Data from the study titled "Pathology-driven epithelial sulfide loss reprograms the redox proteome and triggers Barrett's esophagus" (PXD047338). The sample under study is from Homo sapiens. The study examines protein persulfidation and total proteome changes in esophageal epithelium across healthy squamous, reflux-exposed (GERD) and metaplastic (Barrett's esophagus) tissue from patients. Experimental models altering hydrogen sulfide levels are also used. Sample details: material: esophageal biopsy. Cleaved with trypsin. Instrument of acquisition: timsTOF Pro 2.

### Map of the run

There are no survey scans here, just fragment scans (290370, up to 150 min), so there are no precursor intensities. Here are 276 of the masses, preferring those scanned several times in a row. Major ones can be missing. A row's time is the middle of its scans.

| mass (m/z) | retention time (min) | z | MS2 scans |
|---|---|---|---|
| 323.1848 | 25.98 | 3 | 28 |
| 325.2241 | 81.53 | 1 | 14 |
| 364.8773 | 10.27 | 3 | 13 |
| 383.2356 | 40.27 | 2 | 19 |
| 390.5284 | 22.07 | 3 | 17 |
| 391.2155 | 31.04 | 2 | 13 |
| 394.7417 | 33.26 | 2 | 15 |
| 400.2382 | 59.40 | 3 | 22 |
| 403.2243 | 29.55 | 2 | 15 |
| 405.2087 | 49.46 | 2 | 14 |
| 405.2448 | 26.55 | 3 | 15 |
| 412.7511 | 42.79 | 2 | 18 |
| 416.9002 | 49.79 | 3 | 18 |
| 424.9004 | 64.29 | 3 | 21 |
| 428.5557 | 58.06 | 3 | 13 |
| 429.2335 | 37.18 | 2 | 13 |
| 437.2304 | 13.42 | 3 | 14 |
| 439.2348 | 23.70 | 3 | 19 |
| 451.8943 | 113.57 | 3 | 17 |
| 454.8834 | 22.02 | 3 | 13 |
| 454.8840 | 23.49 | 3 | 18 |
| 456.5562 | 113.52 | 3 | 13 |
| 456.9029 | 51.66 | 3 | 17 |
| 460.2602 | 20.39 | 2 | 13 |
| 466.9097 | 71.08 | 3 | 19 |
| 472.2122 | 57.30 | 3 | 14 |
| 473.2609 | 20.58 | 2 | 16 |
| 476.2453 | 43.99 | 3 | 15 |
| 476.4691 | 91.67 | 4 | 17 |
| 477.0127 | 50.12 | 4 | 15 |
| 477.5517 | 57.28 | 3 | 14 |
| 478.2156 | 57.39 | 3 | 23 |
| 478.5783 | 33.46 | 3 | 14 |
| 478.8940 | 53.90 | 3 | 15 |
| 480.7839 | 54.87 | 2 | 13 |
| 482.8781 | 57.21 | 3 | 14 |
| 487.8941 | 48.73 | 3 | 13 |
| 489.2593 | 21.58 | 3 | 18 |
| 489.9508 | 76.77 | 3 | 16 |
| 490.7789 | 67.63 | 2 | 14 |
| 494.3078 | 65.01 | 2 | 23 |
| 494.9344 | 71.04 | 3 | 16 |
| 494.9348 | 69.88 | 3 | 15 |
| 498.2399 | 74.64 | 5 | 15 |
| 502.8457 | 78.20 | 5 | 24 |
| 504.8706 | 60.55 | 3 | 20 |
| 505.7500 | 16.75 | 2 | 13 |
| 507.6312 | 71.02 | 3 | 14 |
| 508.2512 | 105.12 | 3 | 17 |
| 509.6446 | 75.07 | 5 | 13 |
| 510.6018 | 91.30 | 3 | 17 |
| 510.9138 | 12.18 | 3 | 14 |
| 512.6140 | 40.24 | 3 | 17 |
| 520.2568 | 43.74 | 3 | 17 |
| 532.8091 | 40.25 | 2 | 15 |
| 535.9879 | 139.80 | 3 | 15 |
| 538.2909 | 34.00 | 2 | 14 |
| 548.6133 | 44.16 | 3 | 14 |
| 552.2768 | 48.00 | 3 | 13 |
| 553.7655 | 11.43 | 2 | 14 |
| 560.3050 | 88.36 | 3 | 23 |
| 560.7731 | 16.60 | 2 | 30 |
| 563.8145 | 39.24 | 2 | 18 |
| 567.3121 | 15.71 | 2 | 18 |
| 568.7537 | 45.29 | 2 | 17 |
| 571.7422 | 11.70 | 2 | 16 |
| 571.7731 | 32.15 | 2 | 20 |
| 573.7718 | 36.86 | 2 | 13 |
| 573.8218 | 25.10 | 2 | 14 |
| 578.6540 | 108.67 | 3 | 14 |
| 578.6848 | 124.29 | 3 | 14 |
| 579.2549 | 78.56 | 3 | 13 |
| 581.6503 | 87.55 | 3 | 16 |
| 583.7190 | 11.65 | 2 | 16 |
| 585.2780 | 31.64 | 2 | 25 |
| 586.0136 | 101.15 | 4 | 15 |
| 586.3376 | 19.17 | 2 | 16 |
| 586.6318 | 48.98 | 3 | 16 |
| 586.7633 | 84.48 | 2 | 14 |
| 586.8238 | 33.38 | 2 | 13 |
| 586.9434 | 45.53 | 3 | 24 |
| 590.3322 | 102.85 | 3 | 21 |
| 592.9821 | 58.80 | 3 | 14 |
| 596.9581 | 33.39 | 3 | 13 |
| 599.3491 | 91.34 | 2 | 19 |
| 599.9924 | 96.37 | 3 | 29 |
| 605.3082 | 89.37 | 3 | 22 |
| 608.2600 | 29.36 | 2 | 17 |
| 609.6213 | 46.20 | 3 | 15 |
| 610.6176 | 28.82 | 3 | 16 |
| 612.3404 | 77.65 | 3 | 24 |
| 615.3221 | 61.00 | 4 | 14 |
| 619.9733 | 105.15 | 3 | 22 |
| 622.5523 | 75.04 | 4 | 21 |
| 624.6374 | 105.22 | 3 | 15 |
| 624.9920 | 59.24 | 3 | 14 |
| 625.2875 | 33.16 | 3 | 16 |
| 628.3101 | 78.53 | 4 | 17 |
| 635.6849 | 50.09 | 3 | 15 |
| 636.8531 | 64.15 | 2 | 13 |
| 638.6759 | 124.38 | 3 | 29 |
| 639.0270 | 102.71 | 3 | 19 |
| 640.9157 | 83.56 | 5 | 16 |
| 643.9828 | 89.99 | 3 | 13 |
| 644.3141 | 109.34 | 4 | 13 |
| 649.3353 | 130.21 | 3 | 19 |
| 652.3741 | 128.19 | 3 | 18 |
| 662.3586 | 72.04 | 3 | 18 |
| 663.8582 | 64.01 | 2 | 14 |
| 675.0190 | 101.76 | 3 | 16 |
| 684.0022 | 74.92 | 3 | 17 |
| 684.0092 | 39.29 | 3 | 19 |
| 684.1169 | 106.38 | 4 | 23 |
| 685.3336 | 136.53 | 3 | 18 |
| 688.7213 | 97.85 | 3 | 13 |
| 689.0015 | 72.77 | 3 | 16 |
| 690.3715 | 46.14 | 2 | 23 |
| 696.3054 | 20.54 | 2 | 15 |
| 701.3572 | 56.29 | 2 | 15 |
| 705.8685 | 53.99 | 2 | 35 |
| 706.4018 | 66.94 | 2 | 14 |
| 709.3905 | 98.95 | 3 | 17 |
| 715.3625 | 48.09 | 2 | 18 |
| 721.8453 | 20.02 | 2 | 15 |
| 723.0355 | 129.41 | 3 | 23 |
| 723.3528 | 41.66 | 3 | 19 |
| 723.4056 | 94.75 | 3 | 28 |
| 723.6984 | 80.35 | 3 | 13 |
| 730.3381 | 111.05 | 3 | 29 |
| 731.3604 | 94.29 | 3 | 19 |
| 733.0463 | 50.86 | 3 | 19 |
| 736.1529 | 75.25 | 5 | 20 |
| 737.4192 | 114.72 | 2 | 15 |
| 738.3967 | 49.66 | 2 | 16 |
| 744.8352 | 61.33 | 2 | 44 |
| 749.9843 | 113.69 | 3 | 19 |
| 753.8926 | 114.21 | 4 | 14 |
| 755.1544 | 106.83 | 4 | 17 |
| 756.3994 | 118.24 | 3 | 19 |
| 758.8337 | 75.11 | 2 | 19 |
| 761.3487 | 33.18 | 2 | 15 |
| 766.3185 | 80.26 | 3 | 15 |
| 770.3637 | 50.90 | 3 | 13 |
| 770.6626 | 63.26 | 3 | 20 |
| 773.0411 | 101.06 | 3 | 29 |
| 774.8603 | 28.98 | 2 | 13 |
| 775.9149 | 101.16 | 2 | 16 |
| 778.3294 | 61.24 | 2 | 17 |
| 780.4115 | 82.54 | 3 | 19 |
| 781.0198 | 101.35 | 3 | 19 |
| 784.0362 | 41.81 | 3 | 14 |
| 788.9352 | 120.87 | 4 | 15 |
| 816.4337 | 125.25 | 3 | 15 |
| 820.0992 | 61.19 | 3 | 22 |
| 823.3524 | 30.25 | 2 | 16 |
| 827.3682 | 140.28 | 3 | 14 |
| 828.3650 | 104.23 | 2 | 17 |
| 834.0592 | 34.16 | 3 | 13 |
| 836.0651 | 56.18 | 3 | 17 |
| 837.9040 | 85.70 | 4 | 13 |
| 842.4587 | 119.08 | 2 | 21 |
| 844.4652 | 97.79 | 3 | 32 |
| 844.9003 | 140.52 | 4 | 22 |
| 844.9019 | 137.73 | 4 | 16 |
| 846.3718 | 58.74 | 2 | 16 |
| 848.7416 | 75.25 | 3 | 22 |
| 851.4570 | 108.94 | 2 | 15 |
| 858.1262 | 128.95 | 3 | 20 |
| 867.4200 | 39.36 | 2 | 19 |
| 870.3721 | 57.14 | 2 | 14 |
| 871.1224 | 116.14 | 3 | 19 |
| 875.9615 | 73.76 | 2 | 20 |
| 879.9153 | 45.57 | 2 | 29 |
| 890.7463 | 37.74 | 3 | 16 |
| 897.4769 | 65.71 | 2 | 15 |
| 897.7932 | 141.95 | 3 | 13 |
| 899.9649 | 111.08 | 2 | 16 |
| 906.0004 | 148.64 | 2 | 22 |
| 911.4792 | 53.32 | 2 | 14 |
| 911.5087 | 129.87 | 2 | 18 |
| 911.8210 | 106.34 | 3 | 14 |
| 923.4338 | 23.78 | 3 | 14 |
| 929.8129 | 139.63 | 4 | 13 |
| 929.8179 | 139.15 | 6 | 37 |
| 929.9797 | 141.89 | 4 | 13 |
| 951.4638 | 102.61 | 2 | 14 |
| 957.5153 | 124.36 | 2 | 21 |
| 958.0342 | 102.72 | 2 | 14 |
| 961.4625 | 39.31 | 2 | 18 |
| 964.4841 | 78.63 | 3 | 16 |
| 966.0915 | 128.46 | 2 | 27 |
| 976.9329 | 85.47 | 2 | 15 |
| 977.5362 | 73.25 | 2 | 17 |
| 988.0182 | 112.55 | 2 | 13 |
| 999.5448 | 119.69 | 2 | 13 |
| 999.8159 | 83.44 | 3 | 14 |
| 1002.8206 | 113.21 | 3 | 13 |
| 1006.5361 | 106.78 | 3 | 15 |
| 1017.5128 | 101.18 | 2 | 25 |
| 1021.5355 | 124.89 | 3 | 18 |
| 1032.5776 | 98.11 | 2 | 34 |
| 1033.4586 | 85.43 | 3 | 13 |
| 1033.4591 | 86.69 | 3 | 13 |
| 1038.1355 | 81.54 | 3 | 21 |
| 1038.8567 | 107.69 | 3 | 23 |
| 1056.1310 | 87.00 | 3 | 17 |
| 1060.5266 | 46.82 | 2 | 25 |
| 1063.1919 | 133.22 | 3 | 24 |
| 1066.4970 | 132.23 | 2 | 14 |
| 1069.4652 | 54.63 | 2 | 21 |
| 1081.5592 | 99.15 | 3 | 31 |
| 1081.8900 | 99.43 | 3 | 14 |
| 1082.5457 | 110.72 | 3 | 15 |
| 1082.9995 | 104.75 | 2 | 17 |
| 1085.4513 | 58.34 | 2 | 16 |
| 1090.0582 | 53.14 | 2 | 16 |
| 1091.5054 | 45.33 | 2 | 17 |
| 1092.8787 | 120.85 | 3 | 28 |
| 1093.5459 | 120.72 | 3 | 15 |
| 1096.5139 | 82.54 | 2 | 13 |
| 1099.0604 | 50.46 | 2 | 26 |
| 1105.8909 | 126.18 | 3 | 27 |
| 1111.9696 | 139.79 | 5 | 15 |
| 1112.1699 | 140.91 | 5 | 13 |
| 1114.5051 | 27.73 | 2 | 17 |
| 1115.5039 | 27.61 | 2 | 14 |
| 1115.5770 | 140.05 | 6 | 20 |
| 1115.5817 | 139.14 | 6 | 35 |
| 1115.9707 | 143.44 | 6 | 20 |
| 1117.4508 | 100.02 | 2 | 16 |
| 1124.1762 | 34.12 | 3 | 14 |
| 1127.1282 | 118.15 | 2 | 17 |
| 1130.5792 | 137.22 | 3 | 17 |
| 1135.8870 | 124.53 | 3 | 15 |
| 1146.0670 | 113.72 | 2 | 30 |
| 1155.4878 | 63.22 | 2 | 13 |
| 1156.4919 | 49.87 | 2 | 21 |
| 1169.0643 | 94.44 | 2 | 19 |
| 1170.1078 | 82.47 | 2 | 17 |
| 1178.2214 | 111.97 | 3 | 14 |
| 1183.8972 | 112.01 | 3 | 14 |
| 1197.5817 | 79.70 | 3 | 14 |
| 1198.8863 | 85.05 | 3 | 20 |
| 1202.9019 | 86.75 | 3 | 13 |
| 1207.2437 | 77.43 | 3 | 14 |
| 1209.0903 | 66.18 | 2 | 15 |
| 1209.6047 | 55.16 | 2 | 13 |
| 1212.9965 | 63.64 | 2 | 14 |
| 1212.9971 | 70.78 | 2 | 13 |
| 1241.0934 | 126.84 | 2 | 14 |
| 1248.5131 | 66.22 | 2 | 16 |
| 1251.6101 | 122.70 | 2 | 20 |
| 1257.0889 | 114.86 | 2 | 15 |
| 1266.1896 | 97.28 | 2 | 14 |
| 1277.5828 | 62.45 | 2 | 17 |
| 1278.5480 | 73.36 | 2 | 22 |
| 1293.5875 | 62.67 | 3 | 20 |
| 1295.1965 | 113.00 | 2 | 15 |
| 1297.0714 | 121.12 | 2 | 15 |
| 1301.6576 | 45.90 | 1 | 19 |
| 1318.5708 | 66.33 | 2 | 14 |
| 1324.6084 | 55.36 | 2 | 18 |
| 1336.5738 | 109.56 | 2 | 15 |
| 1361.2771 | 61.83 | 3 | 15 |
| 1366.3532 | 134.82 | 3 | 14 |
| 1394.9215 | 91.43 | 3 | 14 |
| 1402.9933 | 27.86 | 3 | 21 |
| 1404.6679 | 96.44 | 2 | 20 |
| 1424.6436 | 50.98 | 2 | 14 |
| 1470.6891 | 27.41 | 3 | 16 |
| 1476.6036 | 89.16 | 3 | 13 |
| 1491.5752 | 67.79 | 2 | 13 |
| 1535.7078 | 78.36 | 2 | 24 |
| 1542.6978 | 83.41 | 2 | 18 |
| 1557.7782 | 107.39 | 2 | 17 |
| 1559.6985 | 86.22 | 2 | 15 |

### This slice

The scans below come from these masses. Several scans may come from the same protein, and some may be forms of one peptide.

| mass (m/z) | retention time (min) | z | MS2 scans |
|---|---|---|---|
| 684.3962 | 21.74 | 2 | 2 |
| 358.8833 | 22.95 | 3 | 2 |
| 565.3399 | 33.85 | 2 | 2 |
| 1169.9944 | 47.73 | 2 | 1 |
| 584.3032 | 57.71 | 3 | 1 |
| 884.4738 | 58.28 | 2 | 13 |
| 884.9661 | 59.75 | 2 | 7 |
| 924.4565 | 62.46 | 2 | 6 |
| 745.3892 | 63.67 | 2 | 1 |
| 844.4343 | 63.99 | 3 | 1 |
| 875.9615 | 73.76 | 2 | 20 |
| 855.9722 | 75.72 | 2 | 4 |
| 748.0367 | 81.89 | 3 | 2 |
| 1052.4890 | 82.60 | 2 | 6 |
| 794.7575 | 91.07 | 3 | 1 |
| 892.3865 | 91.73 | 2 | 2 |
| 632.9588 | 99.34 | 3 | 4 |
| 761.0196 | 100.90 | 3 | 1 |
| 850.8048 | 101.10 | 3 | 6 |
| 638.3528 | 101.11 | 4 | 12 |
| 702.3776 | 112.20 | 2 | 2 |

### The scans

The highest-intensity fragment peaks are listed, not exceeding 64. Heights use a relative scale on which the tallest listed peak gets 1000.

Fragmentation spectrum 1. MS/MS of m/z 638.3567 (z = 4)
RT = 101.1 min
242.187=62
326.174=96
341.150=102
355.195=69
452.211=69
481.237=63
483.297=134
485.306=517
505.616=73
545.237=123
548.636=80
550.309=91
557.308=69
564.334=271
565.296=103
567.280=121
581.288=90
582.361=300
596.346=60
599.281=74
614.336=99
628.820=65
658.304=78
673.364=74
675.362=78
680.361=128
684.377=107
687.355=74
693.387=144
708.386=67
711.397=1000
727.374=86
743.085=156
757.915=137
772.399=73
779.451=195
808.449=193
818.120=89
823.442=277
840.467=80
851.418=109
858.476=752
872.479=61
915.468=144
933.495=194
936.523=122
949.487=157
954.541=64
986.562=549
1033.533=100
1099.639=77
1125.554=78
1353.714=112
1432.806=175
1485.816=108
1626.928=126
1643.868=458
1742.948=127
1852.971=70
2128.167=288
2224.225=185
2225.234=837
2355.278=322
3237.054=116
Assignments: 242.187 y2-H2O+, 326.174 b3+, 355.195 PGSI internal, 452.211 PEPGA internal, 485.306 y5+, 545.237 PDQGF internal, 548.636 y15+++, 565.296 PEPGAI internal, 567.280 b6+, 581.288 PEPGSI internal, 582.361 PGSIKV internal, 596.346 y6-H2O+, 680.361 b7+, 693.387 y7-H2O+, 711.397 y7+, 808.449 b8+, 840.467 y8-H2O+, 858.476 y8+, 986.562 y9+, 1033.533 b19++, 1099.639 y10+, 1643.868 y15+, 1742.948 y16+, 2128.167 y20+, 2225.234 y21+
Sequence: VPEPGSIKVPDQGFIKFPEPGAIK
Confidence in the match: probable
Protein: Small proline-rich protein 3 (SPRR3, Q9UBC9)

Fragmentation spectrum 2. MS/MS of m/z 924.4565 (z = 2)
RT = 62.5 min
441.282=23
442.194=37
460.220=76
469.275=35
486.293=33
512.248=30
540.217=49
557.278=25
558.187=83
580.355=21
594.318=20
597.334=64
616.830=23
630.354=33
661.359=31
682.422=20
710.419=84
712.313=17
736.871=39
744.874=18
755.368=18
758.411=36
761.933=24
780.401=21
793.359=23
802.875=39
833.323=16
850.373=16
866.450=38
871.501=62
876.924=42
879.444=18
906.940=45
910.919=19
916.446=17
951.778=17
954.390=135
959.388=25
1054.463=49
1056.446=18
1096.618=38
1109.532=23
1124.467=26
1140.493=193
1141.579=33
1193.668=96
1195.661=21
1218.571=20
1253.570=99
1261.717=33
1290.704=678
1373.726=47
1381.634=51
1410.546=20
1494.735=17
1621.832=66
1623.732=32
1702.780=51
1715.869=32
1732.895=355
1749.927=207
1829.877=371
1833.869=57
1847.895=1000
Assignments: 460.220 b4-H3PO4+, 557.278 b5-H3PO4+, 558.187 b4+, 597.334 y10++, 630.354 y5+, 758.411 y6+, 871.501 y7+, 879.444 b8-H3PO4+, 959.388 b8-H2O+, 1096.618 y9+, 1193.668 y10+, 1218.571 b10+, 1290.704 y11+, 1847.895 precursor+
Sequence: QTFT[Phospho]PPPQLQQQQVK
Confidence in the match: possible
Alternatives: QT[Phospho]FTPPPQLQQQQVK (unlikely)
Protein: Small proline-rich protein 3 (SPRR3, Q9UBC9), if the peptide is right

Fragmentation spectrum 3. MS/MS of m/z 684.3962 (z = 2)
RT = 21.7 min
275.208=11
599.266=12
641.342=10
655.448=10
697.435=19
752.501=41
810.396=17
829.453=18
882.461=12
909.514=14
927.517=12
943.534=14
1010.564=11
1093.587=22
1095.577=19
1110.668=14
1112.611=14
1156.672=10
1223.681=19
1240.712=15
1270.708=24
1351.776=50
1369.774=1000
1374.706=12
Assignments: 275.208 y2+, 599.266 b5-NH3+, 655.448 y6+, 752.501 y7+, 810.396 b7+, 1093.587 b10+
Sequence: KEETQPPVALKK
Confidence in the match: probable
Protein: SERPINE1 mRNA-binding protein 1 (SERBP1, Q8NC51)

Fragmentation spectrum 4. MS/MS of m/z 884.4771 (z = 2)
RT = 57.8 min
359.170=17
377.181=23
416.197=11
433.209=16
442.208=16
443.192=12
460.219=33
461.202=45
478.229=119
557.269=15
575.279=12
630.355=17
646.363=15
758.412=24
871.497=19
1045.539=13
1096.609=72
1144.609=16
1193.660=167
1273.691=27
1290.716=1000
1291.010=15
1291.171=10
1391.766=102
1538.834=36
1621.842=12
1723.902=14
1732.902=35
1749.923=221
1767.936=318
Assignments: 359.170 b3-H2O+, 377.181 b3+, 460.219 b4-H2O+, 461.202 b4-NH3+, 478.229 b4+, 557.269 b5-H2O+, 575.279 b5+, 630.355 y5+, 758.412 y6+, 871.497 y7+, 1096.609 y9+, 1193.660 y10+, 1273.691 y11-NH3+, 1290.716 y11+, 1391.766 y12+, 1538.834 y13+, 1621.842 b14+, 1767.936 precursor+
Sequence: QTFTPPPQLQQQQVK
Confidence in the match: confident
Protein: Small proline-rich protein 3 (SPRR3, Q9UBC9)

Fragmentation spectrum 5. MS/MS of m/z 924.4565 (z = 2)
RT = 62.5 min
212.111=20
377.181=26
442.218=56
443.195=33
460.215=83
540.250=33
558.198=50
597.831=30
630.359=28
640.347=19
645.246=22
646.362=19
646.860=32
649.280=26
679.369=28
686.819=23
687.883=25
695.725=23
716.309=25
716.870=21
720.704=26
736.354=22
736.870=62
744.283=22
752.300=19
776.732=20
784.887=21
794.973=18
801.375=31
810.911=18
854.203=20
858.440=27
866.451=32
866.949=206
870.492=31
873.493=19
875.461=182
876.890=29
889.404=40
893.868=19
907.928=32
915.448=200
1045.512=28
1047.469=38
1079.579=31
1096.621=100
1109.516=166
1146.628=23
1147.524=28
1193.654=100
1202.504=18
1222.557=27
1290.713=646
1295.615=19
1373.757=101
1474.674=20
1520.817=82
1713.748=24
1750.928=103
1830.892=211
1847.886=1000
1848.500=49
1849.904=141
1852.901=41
Against scan 4, this peptide measures about 79.96 Da heavier. Shared peaks include that scan's b3+, y5+, y9+, y10+ and y11+. Moved by the same mass: scan 4's b4+ to 558.198.
Assignments: 377.181 b3+, 460.215 b4-H3PO4+, 558.198 b4+, 630.359 y5+, 752.300 b6+, 801.375 y13-NH3++, 875.461 precursor-H3PO4++, 915.448 precursor-H2O++, 1079.579 y9-NH3+, 1096.621 y9+, 1193.654 y10+, 1290.713 y11+, 1373.757 y12-H3PO4+, 1474.674 b12+, 1520.817 y13-H3PO4+
Sequence: QTFT[Phospho]PPPQLQQQQVK
Confidence in the match: confident
Protein: Small proline-rich protein 3 (SPRR3, Q9UBC9)

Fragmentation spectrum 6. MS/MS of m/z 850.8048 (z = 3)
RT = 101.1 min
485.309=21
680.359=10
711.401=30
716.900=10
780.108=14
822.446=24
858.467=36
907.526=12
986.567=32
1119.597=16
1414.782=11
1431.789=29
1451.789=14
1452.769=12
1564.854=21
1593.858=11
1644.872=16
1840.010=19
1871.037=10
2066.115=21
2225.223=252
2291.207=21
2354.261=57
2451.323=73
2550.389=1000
The same neutral mass as scan 1, in a different charge state and at about the same time. The peaks in common include scan 1's b7+, y5+, y7+, y8+, y9+ and y21+.
Assignments: 485.309 y5+, 680.359 b7+, 711.401 y7+, 822.446 y15++, 858.467 y8+, 907.526 b9+, 986.567 y9+, 1119.597 b11+, 1414.782 y13-NH3+, 1431.789 y13+, 1564.854 b15+, 1840.010 b17+, 1871.037 y17+, 2066.115 b19+, 2225.223 y21+, 2291.207 b22+, 2354.261 y22+, 2451.323 y23+, 2550.389 precursor+
Sequence: VPEPGSIKVPDQGFIKFPEPGAIK
Confidence in the match: probable
Protein: Small proline-rich protein 3 (SPRR3, Q9UBC9)

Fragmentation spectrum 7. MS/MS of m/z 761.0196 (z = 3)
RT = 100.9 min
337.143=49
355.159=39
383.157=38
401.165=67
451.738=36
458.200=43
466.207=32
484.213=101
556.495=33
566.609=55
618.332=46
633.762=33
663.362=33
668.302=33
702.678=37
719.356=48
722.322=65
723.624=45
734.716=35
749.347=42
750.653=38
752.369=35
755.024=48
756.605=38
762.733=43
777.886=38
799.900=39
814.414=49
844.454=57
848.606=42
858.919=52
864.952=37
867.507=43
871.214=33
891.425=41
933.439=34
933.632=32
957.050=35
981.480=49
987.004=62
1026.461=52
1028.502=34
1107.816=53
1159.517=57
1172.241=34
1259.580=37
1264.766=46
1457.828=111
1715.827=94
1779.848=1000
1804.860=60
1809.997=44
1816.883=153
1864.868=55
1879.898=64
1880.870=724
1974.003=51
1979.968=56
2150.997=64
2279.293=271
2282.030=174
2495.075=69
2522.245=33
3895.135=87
Assignments: -
Sequence: none found

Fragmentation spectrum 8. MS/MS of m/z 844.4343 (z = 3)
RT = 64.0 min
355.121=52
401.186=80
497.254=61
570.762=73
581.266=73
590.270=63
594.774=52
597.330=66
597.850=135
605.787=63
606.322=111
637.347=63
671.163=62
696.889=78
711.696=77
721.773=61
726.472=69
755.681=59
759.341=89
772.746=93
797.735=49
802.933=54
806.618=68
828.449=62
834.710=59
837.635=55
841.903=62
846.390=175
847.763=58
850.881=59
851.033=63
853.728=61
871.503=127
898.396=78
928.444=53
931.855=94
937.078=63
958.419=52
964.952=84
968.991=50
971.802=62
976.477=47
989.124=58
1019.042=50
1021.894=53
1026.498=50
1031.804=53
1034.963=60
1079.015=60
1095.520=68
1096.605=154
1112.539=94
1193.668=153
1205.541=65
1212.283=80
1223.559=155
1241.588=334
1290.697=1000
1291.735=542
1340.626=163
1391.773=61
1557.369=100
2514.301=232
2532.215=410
Relative to scan 4, this peptide measures about 763.34 Da heavier. Shared peaks include scan 4's y7+, y9+, y10+, y11+ and y12+. Moved by the same mass: that scan's b4+ to 1241.588 (b10+ here).
Assignments: 570.762 b9++, 597.330 y10++, 637.347 y11-NH3++, 871.503 y7+, 1096.605 y9+, 1193.668 y10+, 1223.559 b10-H2O+, 1241.588 b10+, 1290.697 y11+, 1391.773 y12+
Sequence: [Acetyl]-SSYQQKQTFTPPPQLQQQQVK
Confidence in the match: probable
Protein: Small proline-rich protein 3 (SPRR3, Q9UBC9)

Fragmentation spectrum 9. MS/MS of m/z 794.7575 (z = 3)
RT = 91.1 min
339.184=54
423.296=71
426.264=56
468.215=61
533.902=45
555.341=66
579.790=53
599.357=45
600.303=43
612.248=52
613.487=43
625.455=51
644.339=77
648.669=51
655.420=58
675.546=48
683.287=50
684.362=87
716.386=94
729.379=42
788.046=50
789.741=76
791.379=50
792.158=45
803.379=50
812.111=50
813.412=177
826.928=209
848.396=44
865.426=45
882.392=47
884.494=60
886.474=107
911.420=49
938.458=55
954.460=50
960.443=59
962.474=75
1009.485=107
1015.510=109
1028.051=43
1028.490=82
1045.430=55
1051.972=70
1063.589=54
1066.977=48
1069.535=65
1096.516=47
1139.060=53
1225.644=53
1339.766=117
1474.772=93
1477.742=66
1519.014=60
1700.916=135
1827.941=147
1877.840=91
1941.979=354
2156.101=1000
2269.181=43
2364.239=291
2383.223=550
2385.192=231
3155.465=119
Assignments: 423.296 b4-H2O+, 555.341 b5+, 644.339 y5+, 886.474 y7+, 962.474 y15-H2O++, 1015.510 y8+, 1028.051 y16++, 1069.535 y17-H2O++, 1225.644 y10+, 1827.941 y14+, 1941.979 y15+, 2156.101 y17+, 2269.181 y18+
Sequence: LITINQQW[Dioxidation]KPIEELQNVQR
Confidence in the match: probable
Protein: Normal mucosa of esophagus-specific gene 1 protein (NMES1, Q9C002)

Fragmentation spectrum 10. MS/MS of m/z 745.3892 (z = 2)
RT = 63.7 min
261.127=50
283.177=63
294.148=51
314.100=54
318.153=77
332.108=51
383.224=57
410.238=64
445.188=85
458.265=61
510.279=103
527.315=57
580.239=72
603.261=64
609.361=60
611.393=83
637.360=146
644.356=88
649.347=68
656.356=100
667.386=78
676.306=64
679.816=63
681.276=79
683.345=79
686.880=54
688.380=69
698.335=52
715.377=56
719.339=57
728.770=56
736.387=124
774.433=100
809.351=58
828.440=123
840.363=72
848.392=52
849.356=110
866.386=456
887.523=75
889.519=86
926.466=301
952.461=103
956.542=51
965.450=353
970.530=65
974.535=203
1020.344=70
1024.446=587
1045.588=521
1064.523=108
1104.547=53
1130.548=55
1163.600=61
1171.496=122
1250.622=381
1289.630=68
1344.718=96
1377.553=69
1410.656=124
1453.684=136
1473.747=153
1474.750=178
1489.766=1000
Assignments: 314.100 b3-H2O+, 332.108 b3+, 445.188 b4+, 603.261 b6+, 637.360 y11++, 698.335 b7-H2O+, 736.387 precursor-H2O++, 774.433 y6+, 887.523 y7+, 956.542 y8-H2O+, 974.535 y8+, 1045.588 y9+, 1489.766 precursor+
Sequence: DTDIASLQEELKK
Confidence in the match: confident
Protein: Sarcolemmal membrane-associated protein (SLMAP, Q14BN4)
Probable co-eluting peptide: QLSVVVPSYNEEK/2 at m/z 746.39, with 527.315 b5+, 866.386 y7+, 965.450 y8+, 1064.523 y9+, 1250.622 y11+

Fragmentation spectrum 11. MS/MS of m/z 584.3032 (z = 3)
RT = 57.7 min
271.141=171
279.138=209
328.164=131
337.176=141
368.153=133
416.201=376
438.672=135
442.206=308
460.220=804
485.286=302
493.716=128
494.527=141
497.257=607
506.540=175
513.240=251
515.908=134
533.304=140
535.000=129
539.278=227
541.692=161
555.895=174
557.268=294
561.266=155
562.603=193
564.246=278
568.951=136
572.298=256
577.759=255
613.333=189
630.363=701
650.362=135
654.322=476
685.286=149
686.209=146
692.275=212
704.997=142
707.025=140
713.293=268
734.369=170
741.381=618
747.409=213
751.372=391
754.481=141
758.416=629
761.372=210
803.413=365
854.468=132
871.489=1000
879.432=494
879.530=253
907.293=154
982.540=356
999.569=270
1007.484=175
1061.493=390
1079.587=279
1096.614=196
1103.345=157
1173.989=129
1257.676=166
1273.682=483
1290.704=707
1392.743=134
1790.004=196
Against scan 4, the neutral mass is about 17.05 Da lighter. Shared peaks include scan 4's y5+, y6+, y7+, y9+ and y11+.
Assignments: 513.240 QQQQ internal, 613.333 y5-NH3+, 630.363 y5+, 741.381 y6-NH3+, 758.416 y6+, 854.468 y7-NH3+, 871.489 y7+, 982.540 y8-NH3+, 999.569 y8+, 1079.587 y9-NH3+, 1096.614 y9+, 1273.682 y11-NH3+, 1290.704 y11+
Sequence: [Gln->pyro-Glu]-QTFTPPPQLQQQQVK
Confidence in the match: probable
Protein: Small proline-rich protein 3 (SPRR3, Q9UBC9)

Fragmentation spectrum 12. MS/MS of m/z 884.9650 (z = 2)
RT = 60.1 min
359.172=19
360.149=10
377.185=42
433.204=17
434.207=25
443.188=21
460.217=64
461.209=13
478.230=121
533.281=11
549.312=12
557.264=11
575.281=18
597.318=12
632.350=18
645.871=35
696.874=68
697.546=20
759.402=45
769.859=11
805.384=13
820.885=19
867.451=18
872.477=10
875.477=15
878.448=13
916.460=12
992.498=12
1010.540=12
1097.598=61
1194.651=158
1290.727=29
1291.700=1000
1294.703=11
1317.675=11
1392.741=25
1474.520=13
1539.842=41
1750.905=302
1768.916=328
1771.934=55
Assignments: 359.172 b3-H2O+, 360.149 b3-NH3+, 377.185 b3+, 460.217 b4-H2O+, 461.209 b4-NH3+, 478.230 b4+, 549.312 y9++, 557.264 b5-H2O+, 575.281 b5+, 696.874 y12++, 759.402 y6+, 872.477 y7+, 1010.540 b9+, 1097.598 y9+, 1194.651 y10+, 1291.700 y11+, 1392.741 y12+, 1539.842 y13+
Sequence: QTFTPPPQLQ[Deamidated]QQQVK
Confidence in the match: unlikely
Alternatives: QTFTPPPQLQQQ[Deamidated]QVK (unlikely); QTFTPPPQLQQ[Deamidated]QQVK (unlikely); QTFTPPPQLQQQQ[Deamidated]VK (unlikely)
Protein: Small proline-rich protein 3 (SPRR3, Q9UBC9)

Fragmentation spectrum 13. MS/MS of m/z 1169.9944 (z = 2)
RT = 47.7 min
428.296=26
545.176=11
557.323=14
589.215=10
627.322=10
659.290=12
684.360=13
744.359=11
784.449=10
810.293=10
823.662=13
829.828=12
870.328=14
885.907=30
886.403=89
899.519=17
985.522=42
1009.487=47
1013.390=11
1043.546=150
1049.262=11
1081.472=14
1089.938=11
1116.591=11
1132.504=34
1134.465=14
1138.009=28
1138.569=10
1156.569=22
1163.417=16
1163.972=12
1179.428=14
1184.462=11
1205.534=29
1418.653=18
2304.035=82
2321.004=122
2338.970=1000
Assignments: 557.323 y5+, 589.215 b6-H2O+, 784.449 y7+, 1138.569 y10-H2O+, 1156.569 y10+, 1418.653 y12+, 2338.970 precursor+
Sequence: SSDDTTDAQM[Oxidation]DEQDLNEPLAK
Confidence in the match: possible
Protein: Sarcolemmal membrane-associated protein (SLMAP, Q14BN4), if the peptide is right

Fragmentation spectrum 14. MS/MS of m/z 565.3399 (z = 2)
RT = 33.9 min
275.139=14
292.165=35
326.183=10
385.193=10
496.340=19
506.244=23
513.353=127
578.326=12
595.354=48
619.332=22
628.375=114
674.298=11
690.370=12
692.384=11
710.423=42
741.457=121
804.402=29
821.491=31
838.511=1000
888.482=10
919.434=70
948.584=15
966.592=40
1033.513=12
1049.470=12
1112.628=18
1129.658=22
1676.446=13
Assignments: 275.139 b2-NH3+, 292.165 b2+, 513.353 y4+, 595.354 PLDLR internal, 628.375 y5+, 741.457 y6+, 821.491 y7-NH3+, 838.511 y7+, 948.584 y8-H2O+, 966.592 y8+
Sequence: YKPLDLRPK
Confidence in the match: confident
Protein: Large ribosomal subunit protein uL29 (RPL35, P42766)

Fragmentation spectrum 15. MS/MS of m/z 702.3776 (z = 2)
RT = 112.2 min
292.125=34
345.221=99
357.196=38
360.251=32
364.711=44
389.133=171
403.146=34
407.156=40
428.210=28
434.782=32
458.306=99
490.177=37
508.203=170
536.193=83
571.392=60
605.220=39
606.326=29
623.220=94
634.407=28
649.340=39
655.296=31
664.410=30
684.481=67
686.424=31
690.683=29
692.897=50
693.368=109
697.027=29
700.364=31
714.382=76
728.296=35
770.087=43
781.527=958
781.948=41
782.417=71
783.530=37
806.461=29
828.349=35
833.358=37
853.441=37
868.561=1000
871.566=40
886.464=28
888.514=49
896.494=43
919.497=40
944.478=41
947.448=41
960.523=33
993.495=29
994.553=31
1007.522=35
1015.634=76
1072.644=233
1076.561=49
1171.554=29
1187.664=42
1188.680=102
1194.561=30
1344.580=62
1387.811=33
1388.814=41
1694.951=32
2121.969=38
Assignments: 292.125 GFS internal, 345.221 y3+, 389.133 b4+, 407.156 DGFS internal, 434.782 y8++, 458.306 y4+, 508.203 a5+, 536.193 b5+, 571.392 y5+, 605.220 b6-H2O+, 623.220 b6+, 684.481 y6+, 693.368 precursor-H2O++, 781.527 y7+, 833.358 b8+, 868.561 y8+, 1015.634 y9+, 1072.644 y10+, 1187.664 y11+
Sequence: DTDGFSPLLLAVR
Confidence in the match: confident
Protein: 60 kDa lysophospholipase (ASPG, Q86U10)

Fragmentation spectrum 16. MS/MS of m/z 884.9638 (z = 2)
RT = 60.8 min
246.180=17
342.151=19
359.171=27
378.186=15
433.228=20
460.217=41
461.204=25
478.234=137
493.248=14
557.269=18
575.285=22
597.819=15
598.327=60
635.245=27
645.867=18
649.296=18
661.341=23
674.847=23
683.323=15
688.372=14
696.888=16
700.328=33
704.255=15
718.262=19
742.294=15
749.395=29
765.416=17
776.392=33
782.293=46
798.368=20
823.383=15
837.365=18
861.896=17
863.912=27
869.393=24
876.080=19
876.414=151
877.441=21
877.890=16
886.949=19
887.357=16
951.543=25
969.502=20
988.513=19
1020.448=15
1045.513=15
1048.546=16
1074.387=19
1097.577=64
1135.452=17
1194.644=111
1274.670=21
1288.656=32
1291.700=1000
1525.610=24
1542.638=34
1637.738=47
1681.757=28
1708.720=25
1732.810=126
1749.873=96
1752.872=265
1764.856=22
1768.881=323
Assignments: 246.180 y2+, 359.171 b3-H2O+, 460.217 b4-H2O+, 461.204 b4-NH3+, 478.234 b4+, 557.269 b5-H2O+, 575.285 b5+, 597.819 y10++, 688.372 y12-NH3++, 696.888 y12++, 1097.577 y9+, 1194.644 y10+, 1274.670 y11-NH3+, 1291.700 y11+
Sequence: QTFTPPPQLQQ[Deamidated]QQVK
Confidence in the match: unlikely
Alternatives: QTFTPPPQLQ[Deamidated]QQQVK (unlikely); QTFTPPPQLQQQ[Deamidated]QVK (unlikely); QTFTPPPQLQQQQ[Deamidated]VK (unlikely)
Protein: Small proline-rich protein 3 (SPRR3, Q9UBC9), if the peptide is right

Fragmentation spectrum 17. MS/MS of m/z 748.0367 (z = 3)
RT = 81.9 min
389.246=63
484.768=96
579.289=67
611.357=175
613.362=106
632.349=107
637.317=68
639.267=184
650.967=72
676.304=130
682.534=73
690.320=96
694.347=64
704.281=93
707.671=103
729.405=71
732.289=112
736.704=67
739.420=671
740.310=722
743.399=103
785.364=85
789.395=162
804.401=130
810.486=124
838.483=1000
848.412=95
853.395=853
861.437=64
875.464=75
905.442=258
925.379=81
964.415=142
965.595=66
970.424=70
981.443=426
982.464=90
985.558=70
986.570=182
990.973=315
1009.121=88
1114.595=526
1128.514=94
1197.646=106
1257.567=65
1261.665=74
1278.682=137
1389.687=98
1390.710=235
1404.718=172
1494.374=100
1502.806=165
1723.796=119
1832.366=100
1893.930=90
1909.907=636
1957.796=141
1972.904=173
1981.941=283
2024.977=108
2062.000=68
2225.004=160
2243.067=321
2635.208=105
Assignments: 484.768 b8-NH3++, 611.357 b5+, 639.267 y5+, 739.420 b6+, 740.310 y6+, 743.399 b12-NH3++, 789.395 y7-CH4SO+, 810.486 a7+, 838.483 b7+, 853.395 y7+, 964.415 y8-NH3+, 981.443 y8+, 985.558 b8+, 1114.595 b9+, 1128.514 y9+, 1257.567 y10+, 1261.665 b10+, 1502.806 b12+, 1972.904 y16+
Sequence: IRQNVQVFEFQLTSEEM[Oxidation]K
Confidence in the match: confident
Protein: Aldo-keto reductase family 1 member C1 (AKR1C1, Q04828) (or a close relative)

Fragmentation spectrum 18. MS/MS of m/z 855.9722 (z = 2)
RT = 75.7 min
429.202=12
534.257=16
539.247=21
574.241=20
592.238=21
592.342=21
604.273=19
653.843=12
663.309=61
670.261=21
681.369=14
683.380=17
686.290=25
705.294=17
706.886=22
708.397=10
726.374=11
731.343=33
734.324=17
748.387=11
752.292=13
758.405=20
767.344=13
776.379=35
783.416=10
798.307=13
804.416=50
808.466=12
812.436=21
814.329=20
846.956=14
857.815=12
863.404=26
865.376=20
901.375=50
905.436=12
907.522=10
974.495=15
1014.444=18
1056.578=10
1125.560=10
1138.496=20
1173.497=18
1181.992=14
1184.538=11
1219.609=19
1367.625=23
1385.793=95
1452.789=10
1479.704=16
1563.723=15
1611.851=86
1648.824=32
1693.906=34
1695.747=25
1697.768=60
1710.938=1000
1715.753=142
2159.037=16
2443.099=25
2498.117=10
Relative to scan 1, the neutral mass is about 839.47 Da lighter. Recurring here: that scan's b8+. Moved by the same mass: that scan's y15+ to 804.416 (y7+ here), y21+ to 1385.793 (y13+ here).
Assignments: 592.342 y5+, 726.374 b14++, 804.416 y7+, 808.466 b8+, 846.956 precursor-H2O++, 907.522 b9+, 1385.793 y13+, 1611.851 y15+, 1710.938 precursor+
Sequence: VPEPGSIKVPDQGFIK
Confidence in the match: probable
Protein: Small proline-rich protein 3 (SPRR3, Q9UBC9)

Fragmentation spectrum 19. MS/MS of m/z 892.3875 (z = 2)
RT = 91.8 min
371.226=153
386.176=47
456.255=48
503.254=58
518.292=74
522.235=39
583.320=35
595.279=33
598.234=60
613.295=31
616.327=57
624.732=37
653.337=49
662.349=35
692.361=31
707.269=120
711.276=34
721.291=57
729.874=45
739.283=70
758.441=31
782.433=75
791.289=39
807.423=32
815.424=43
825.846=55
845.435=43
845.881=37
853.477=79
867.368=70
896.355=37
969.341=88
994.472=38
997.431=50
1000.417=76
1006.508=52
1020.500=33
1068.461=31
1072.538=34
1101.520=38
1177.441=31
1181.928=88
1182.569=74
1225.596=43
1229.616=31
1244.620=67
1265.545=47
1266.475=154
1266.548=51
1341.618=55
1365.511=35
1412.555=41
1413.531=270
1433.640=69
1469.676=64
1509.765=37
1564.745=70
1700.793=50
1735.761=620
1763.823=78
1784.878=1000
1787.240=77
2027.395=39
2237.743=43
Assignments: 371.226 y4+, 518.292 y5+, 739.283 b8+, 815.424 y8+, 969.341 b10+, 1177.441 b12-H2O+, 1265.545 y12-H2O+, 1266.475 b13+, 1266.548 y12-H2O+ iso1, 1413.531 b14+, 1433.640 y14-H2O+
Sequence: SSASAPDVDDPEAFPALA + an aluminium ion in place of three protons (+23.958 Da) (site open)
Confidence in the match: possible
Protein: SERPINE1 mRNA-binding protein 1 (SERBP1, Q8NC51), if the peptide is right

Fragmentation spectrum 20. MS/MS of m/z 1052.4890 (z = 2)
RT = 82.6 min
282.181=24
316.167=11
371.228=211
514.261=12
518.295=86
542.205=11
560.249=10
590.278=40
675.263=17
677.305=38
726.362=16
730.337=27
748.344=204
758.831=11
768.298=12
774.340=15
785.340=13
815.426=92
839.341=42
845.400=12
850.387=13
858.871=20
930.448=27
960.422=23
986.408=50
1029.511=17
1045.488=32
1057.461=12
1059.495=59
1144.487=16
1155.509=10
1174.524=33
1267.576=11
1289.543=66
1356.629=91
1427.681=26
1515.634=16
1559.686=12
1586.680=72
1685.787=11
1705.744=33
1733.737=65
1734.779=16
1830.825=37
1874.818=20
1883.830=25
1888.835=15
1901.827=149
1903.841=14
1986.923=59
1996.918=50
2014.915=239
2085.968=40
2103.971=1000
Assignments: 282.181 PAL internal, 316.167 AFP internal, 371.228 y4+, 518.295 y5+, 542.205 PDVDD internal, 590.278 b6+, 677.305 b7+, 730.337 b8-H2O+, 748.344 b8+, 785.340 b16-NH3++, 815.426 y8+, 845.400 b9+, 858.871 b17-NH3++, 930.448 y9+, 960.422 b10+, 1045.488 y10+, 1059.495 b11+, 1174.524 b12+, 1289.543 b13+, 1356.629 y13+, 1427.681 y14+, 1515.634 b15+, 1586.680 b16+, 1705.744 a17+, 1733.737 b17+, 1830.825 b18+, 1883.830 b19-H2O+, 1901.827 b19+, 1986.923 a20+, 1996.918 b20-H2O+, 2014.915 b20+, 2103.971 precursor+
Sequence: TDKSSASAPDVDDPEAFPALA
Confidence in the match: confident
Protein: SERPINE1 mRNA-binding protein 1 (SERBP1, Q8NC51)

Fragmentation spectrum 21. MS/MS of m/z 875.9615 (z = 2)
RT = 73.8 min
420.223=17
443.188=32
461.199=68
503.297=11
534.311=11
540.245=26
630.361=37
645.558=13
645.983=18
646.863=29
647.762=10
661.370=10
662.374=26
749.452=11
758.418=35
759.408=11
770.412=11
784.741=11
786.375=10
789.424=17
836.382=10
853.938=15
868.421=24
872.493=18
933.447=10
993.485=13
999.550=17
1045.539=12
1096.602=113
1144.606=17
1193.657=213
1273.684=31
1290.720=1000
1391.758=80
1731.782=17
Same neutral mass as scan 11, at another charge, but 16 min later. Recurring here: that scan's y5+, y6+, y8+, y9+ and y11+.
Assignments: 420.223 PPPQ internal, 443.188 b4-H2O+, 461.199 b4+, 540.245 b5-H2O+, 630.361 y5+, 758.418 y6+, 993.485 b9+, 999.550 y8+, 1096.602 y9+, 1193.657 y10+, 1273.684 y11-NH3+, 1290.720 y11+, 1391.758 y12+
Sequence: [Gln->pyro-Glu]-QTFTPPPQLQQQQVK
Confidence in the match: confident
Protein: Small proline-rich protein 3 (SPRR3, Q9UBC9)

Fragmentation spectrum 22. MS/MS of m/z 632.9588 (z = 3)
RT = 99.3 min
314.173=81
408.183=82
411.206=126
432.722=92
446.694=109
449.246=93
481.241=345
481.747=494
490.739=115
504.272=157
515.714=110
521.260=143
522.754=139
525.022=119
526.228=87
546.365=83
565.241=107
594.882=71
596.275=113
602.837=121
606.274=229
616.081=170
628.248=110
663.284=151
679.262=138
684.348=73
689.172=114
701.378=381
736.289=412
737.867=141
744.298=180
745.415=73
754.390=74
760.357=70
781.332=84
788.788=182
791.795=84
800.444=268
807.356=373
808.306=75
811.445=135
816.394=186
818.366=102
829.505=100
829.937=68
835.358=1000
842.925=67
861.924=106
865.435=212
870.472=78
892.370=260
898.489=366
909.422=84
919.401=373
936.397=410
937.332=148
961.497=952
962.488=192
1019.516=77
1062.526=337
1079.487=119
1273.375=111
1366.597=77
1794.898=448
Assignments: 432.722 y6++, 449.246 y7-CH4SO++, 481.241 y7++, 663.284 b11-H2O++, 679.262 b5+, 684.348 y5-NH3+, 701.378 y5+, 736.289 b6+, 835.358 b7+, 936.397 b8+, 961.497 y7+, 1062.526 y8+
Sequence: DYREDGVTPYM[Oxidation]IFFK
Confidence in the match: probable
Protein: Translationally-controlled tumor protein (TPT1, P13693)

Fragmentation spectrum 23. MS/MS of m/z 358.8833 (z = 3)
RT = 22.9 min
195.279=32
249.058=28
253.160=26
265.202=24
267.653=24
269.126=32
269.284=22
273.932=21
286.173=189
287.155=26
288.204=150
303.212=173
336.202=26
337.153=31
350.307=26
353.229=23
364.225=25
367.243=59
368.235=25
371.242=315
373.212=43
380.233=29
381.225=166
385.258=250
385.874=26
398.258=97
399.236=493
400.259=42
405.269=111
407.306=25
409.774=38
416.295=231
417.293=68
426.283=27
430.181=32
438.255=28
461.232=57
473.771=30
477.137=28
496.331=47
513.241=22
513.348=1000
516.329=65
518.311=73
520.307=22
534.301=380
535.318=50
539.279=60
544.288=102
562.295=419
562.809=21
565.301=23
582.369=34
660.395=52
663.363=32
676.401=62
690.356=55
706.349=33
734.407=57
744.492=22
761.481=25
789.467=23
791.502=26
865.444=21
Assignments: 269.126 b2-NH3+, 303.212 y2+, 367.243 PLR internal, 371.242 a3+, 381.225 b3-H2O+, 399.236 b3+, 416.295 y3+, 513.348 y4+, 534.301 a4+, 544.288 b4-H2O+, 562.295 b4+
Sequence: ERLYPLRK
Confidence in the match: probable
Protein: Large ribosomal subunit protein uL29 (RPL35, P42766)

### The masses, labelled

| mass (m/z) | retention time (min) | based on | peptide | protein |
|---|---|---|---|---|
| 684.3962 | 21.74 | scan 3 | KEETQPPVALKK | SERBP1 |
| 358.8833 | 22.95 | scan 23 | ERLYPLRK | RPL35 |
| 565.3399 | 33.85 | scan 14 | YKPLDLRPK | RPL35 |
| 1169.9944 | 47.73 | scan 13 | SSDDTTDAQM[Oxidation]DEQDLNEPLAK (uncertain) | SLMAP, if the peptide is right |
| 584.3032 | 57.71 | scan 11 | [Gln->pyro-Glu]-QTFTPPPQLQQQQVK | SPRR3 |
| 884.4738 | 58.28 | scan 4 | QTFTPPPQLQQQQVK | SPRR3 |
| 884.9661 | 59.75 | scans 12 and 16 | QTFTPPPQLQ[Deamidated]QQQVK (site uncertain) | SPRR3 |
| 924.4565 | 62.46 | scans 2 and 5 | QTFT[Phospho]PPPQLQQQQVK | SPRR3 |
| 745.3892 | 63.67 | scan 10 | DTDIASLQEELKK | SLMAP |
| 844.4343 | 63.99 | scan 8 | [Acetyl]-SSYQQKQTFTPPPQLQQQQVK | SPRR3 |
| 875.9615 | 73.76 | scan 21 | [Gln->pyro-Glu]-QTFTPPPQLQQQQVK | SPRR3 |
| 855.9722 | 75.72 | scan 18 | VPEPGSIKVPDQGFIK | SPRR3 |
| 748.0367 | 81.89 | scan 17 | IRQNVQVFEFQLTSEEM[Oxidation]K | AKR1C1 (or a close relative) |
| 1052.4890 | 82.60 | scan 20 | TDKSSASAPDVDDPEAFPALA | SERBP1 |
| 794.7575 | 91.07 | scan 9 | LITINQQW[Dioxidation]KPIEELQNVQR | NMES1 |
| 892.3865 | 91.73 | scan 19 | SSASAPDVDDPEAFPALA with an aluminium ion in place of three protons (+23.958 Da); the site is not settled (only a guess) | SERBP1, if the peptide is right |
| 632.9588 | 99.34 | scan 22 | DYREDGVTPYM[Oxidation]IFFK | TPT1 |
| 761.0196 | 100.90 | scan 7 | no label | - |
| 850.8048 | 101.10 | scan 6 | VPEPGSIKVPDQGFIKFPEPGAIK | SPRR3 |
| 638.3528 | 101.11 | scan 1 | VPEPGSIKVPDQGFIKFPEPGAIK | SPRR3 |
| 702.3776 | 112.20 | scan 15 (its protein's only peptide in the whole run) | DTDGFSPLLLAVR | ASPG (rests on one peptide) |

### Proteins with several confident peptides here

- Scans 1, 4, 5, 6, 8, 11, 12, 18 and 21: 4 peptides of Small proline-rich protein 3 (SPRR3, Q9UBC9). These scans cover residues 2-22 and 109-132 of its 169 residues. Scans 2 and 16 may belong here too.
- Scans 3 and 20: 2 peptides of SERPINE1 mRNA-binding protein 1 (SERBP1, Q8NC51). These scans cover residues 92-103 and 388-408 of its 408 residues. Scan 19 may belong here too.
- Scans 14 and 23: 2 peptides of Large ribosomal subunit protein uL29 (RPL35, P42766). These scans cover residues 78-86 and 111-118 of its 123 residues.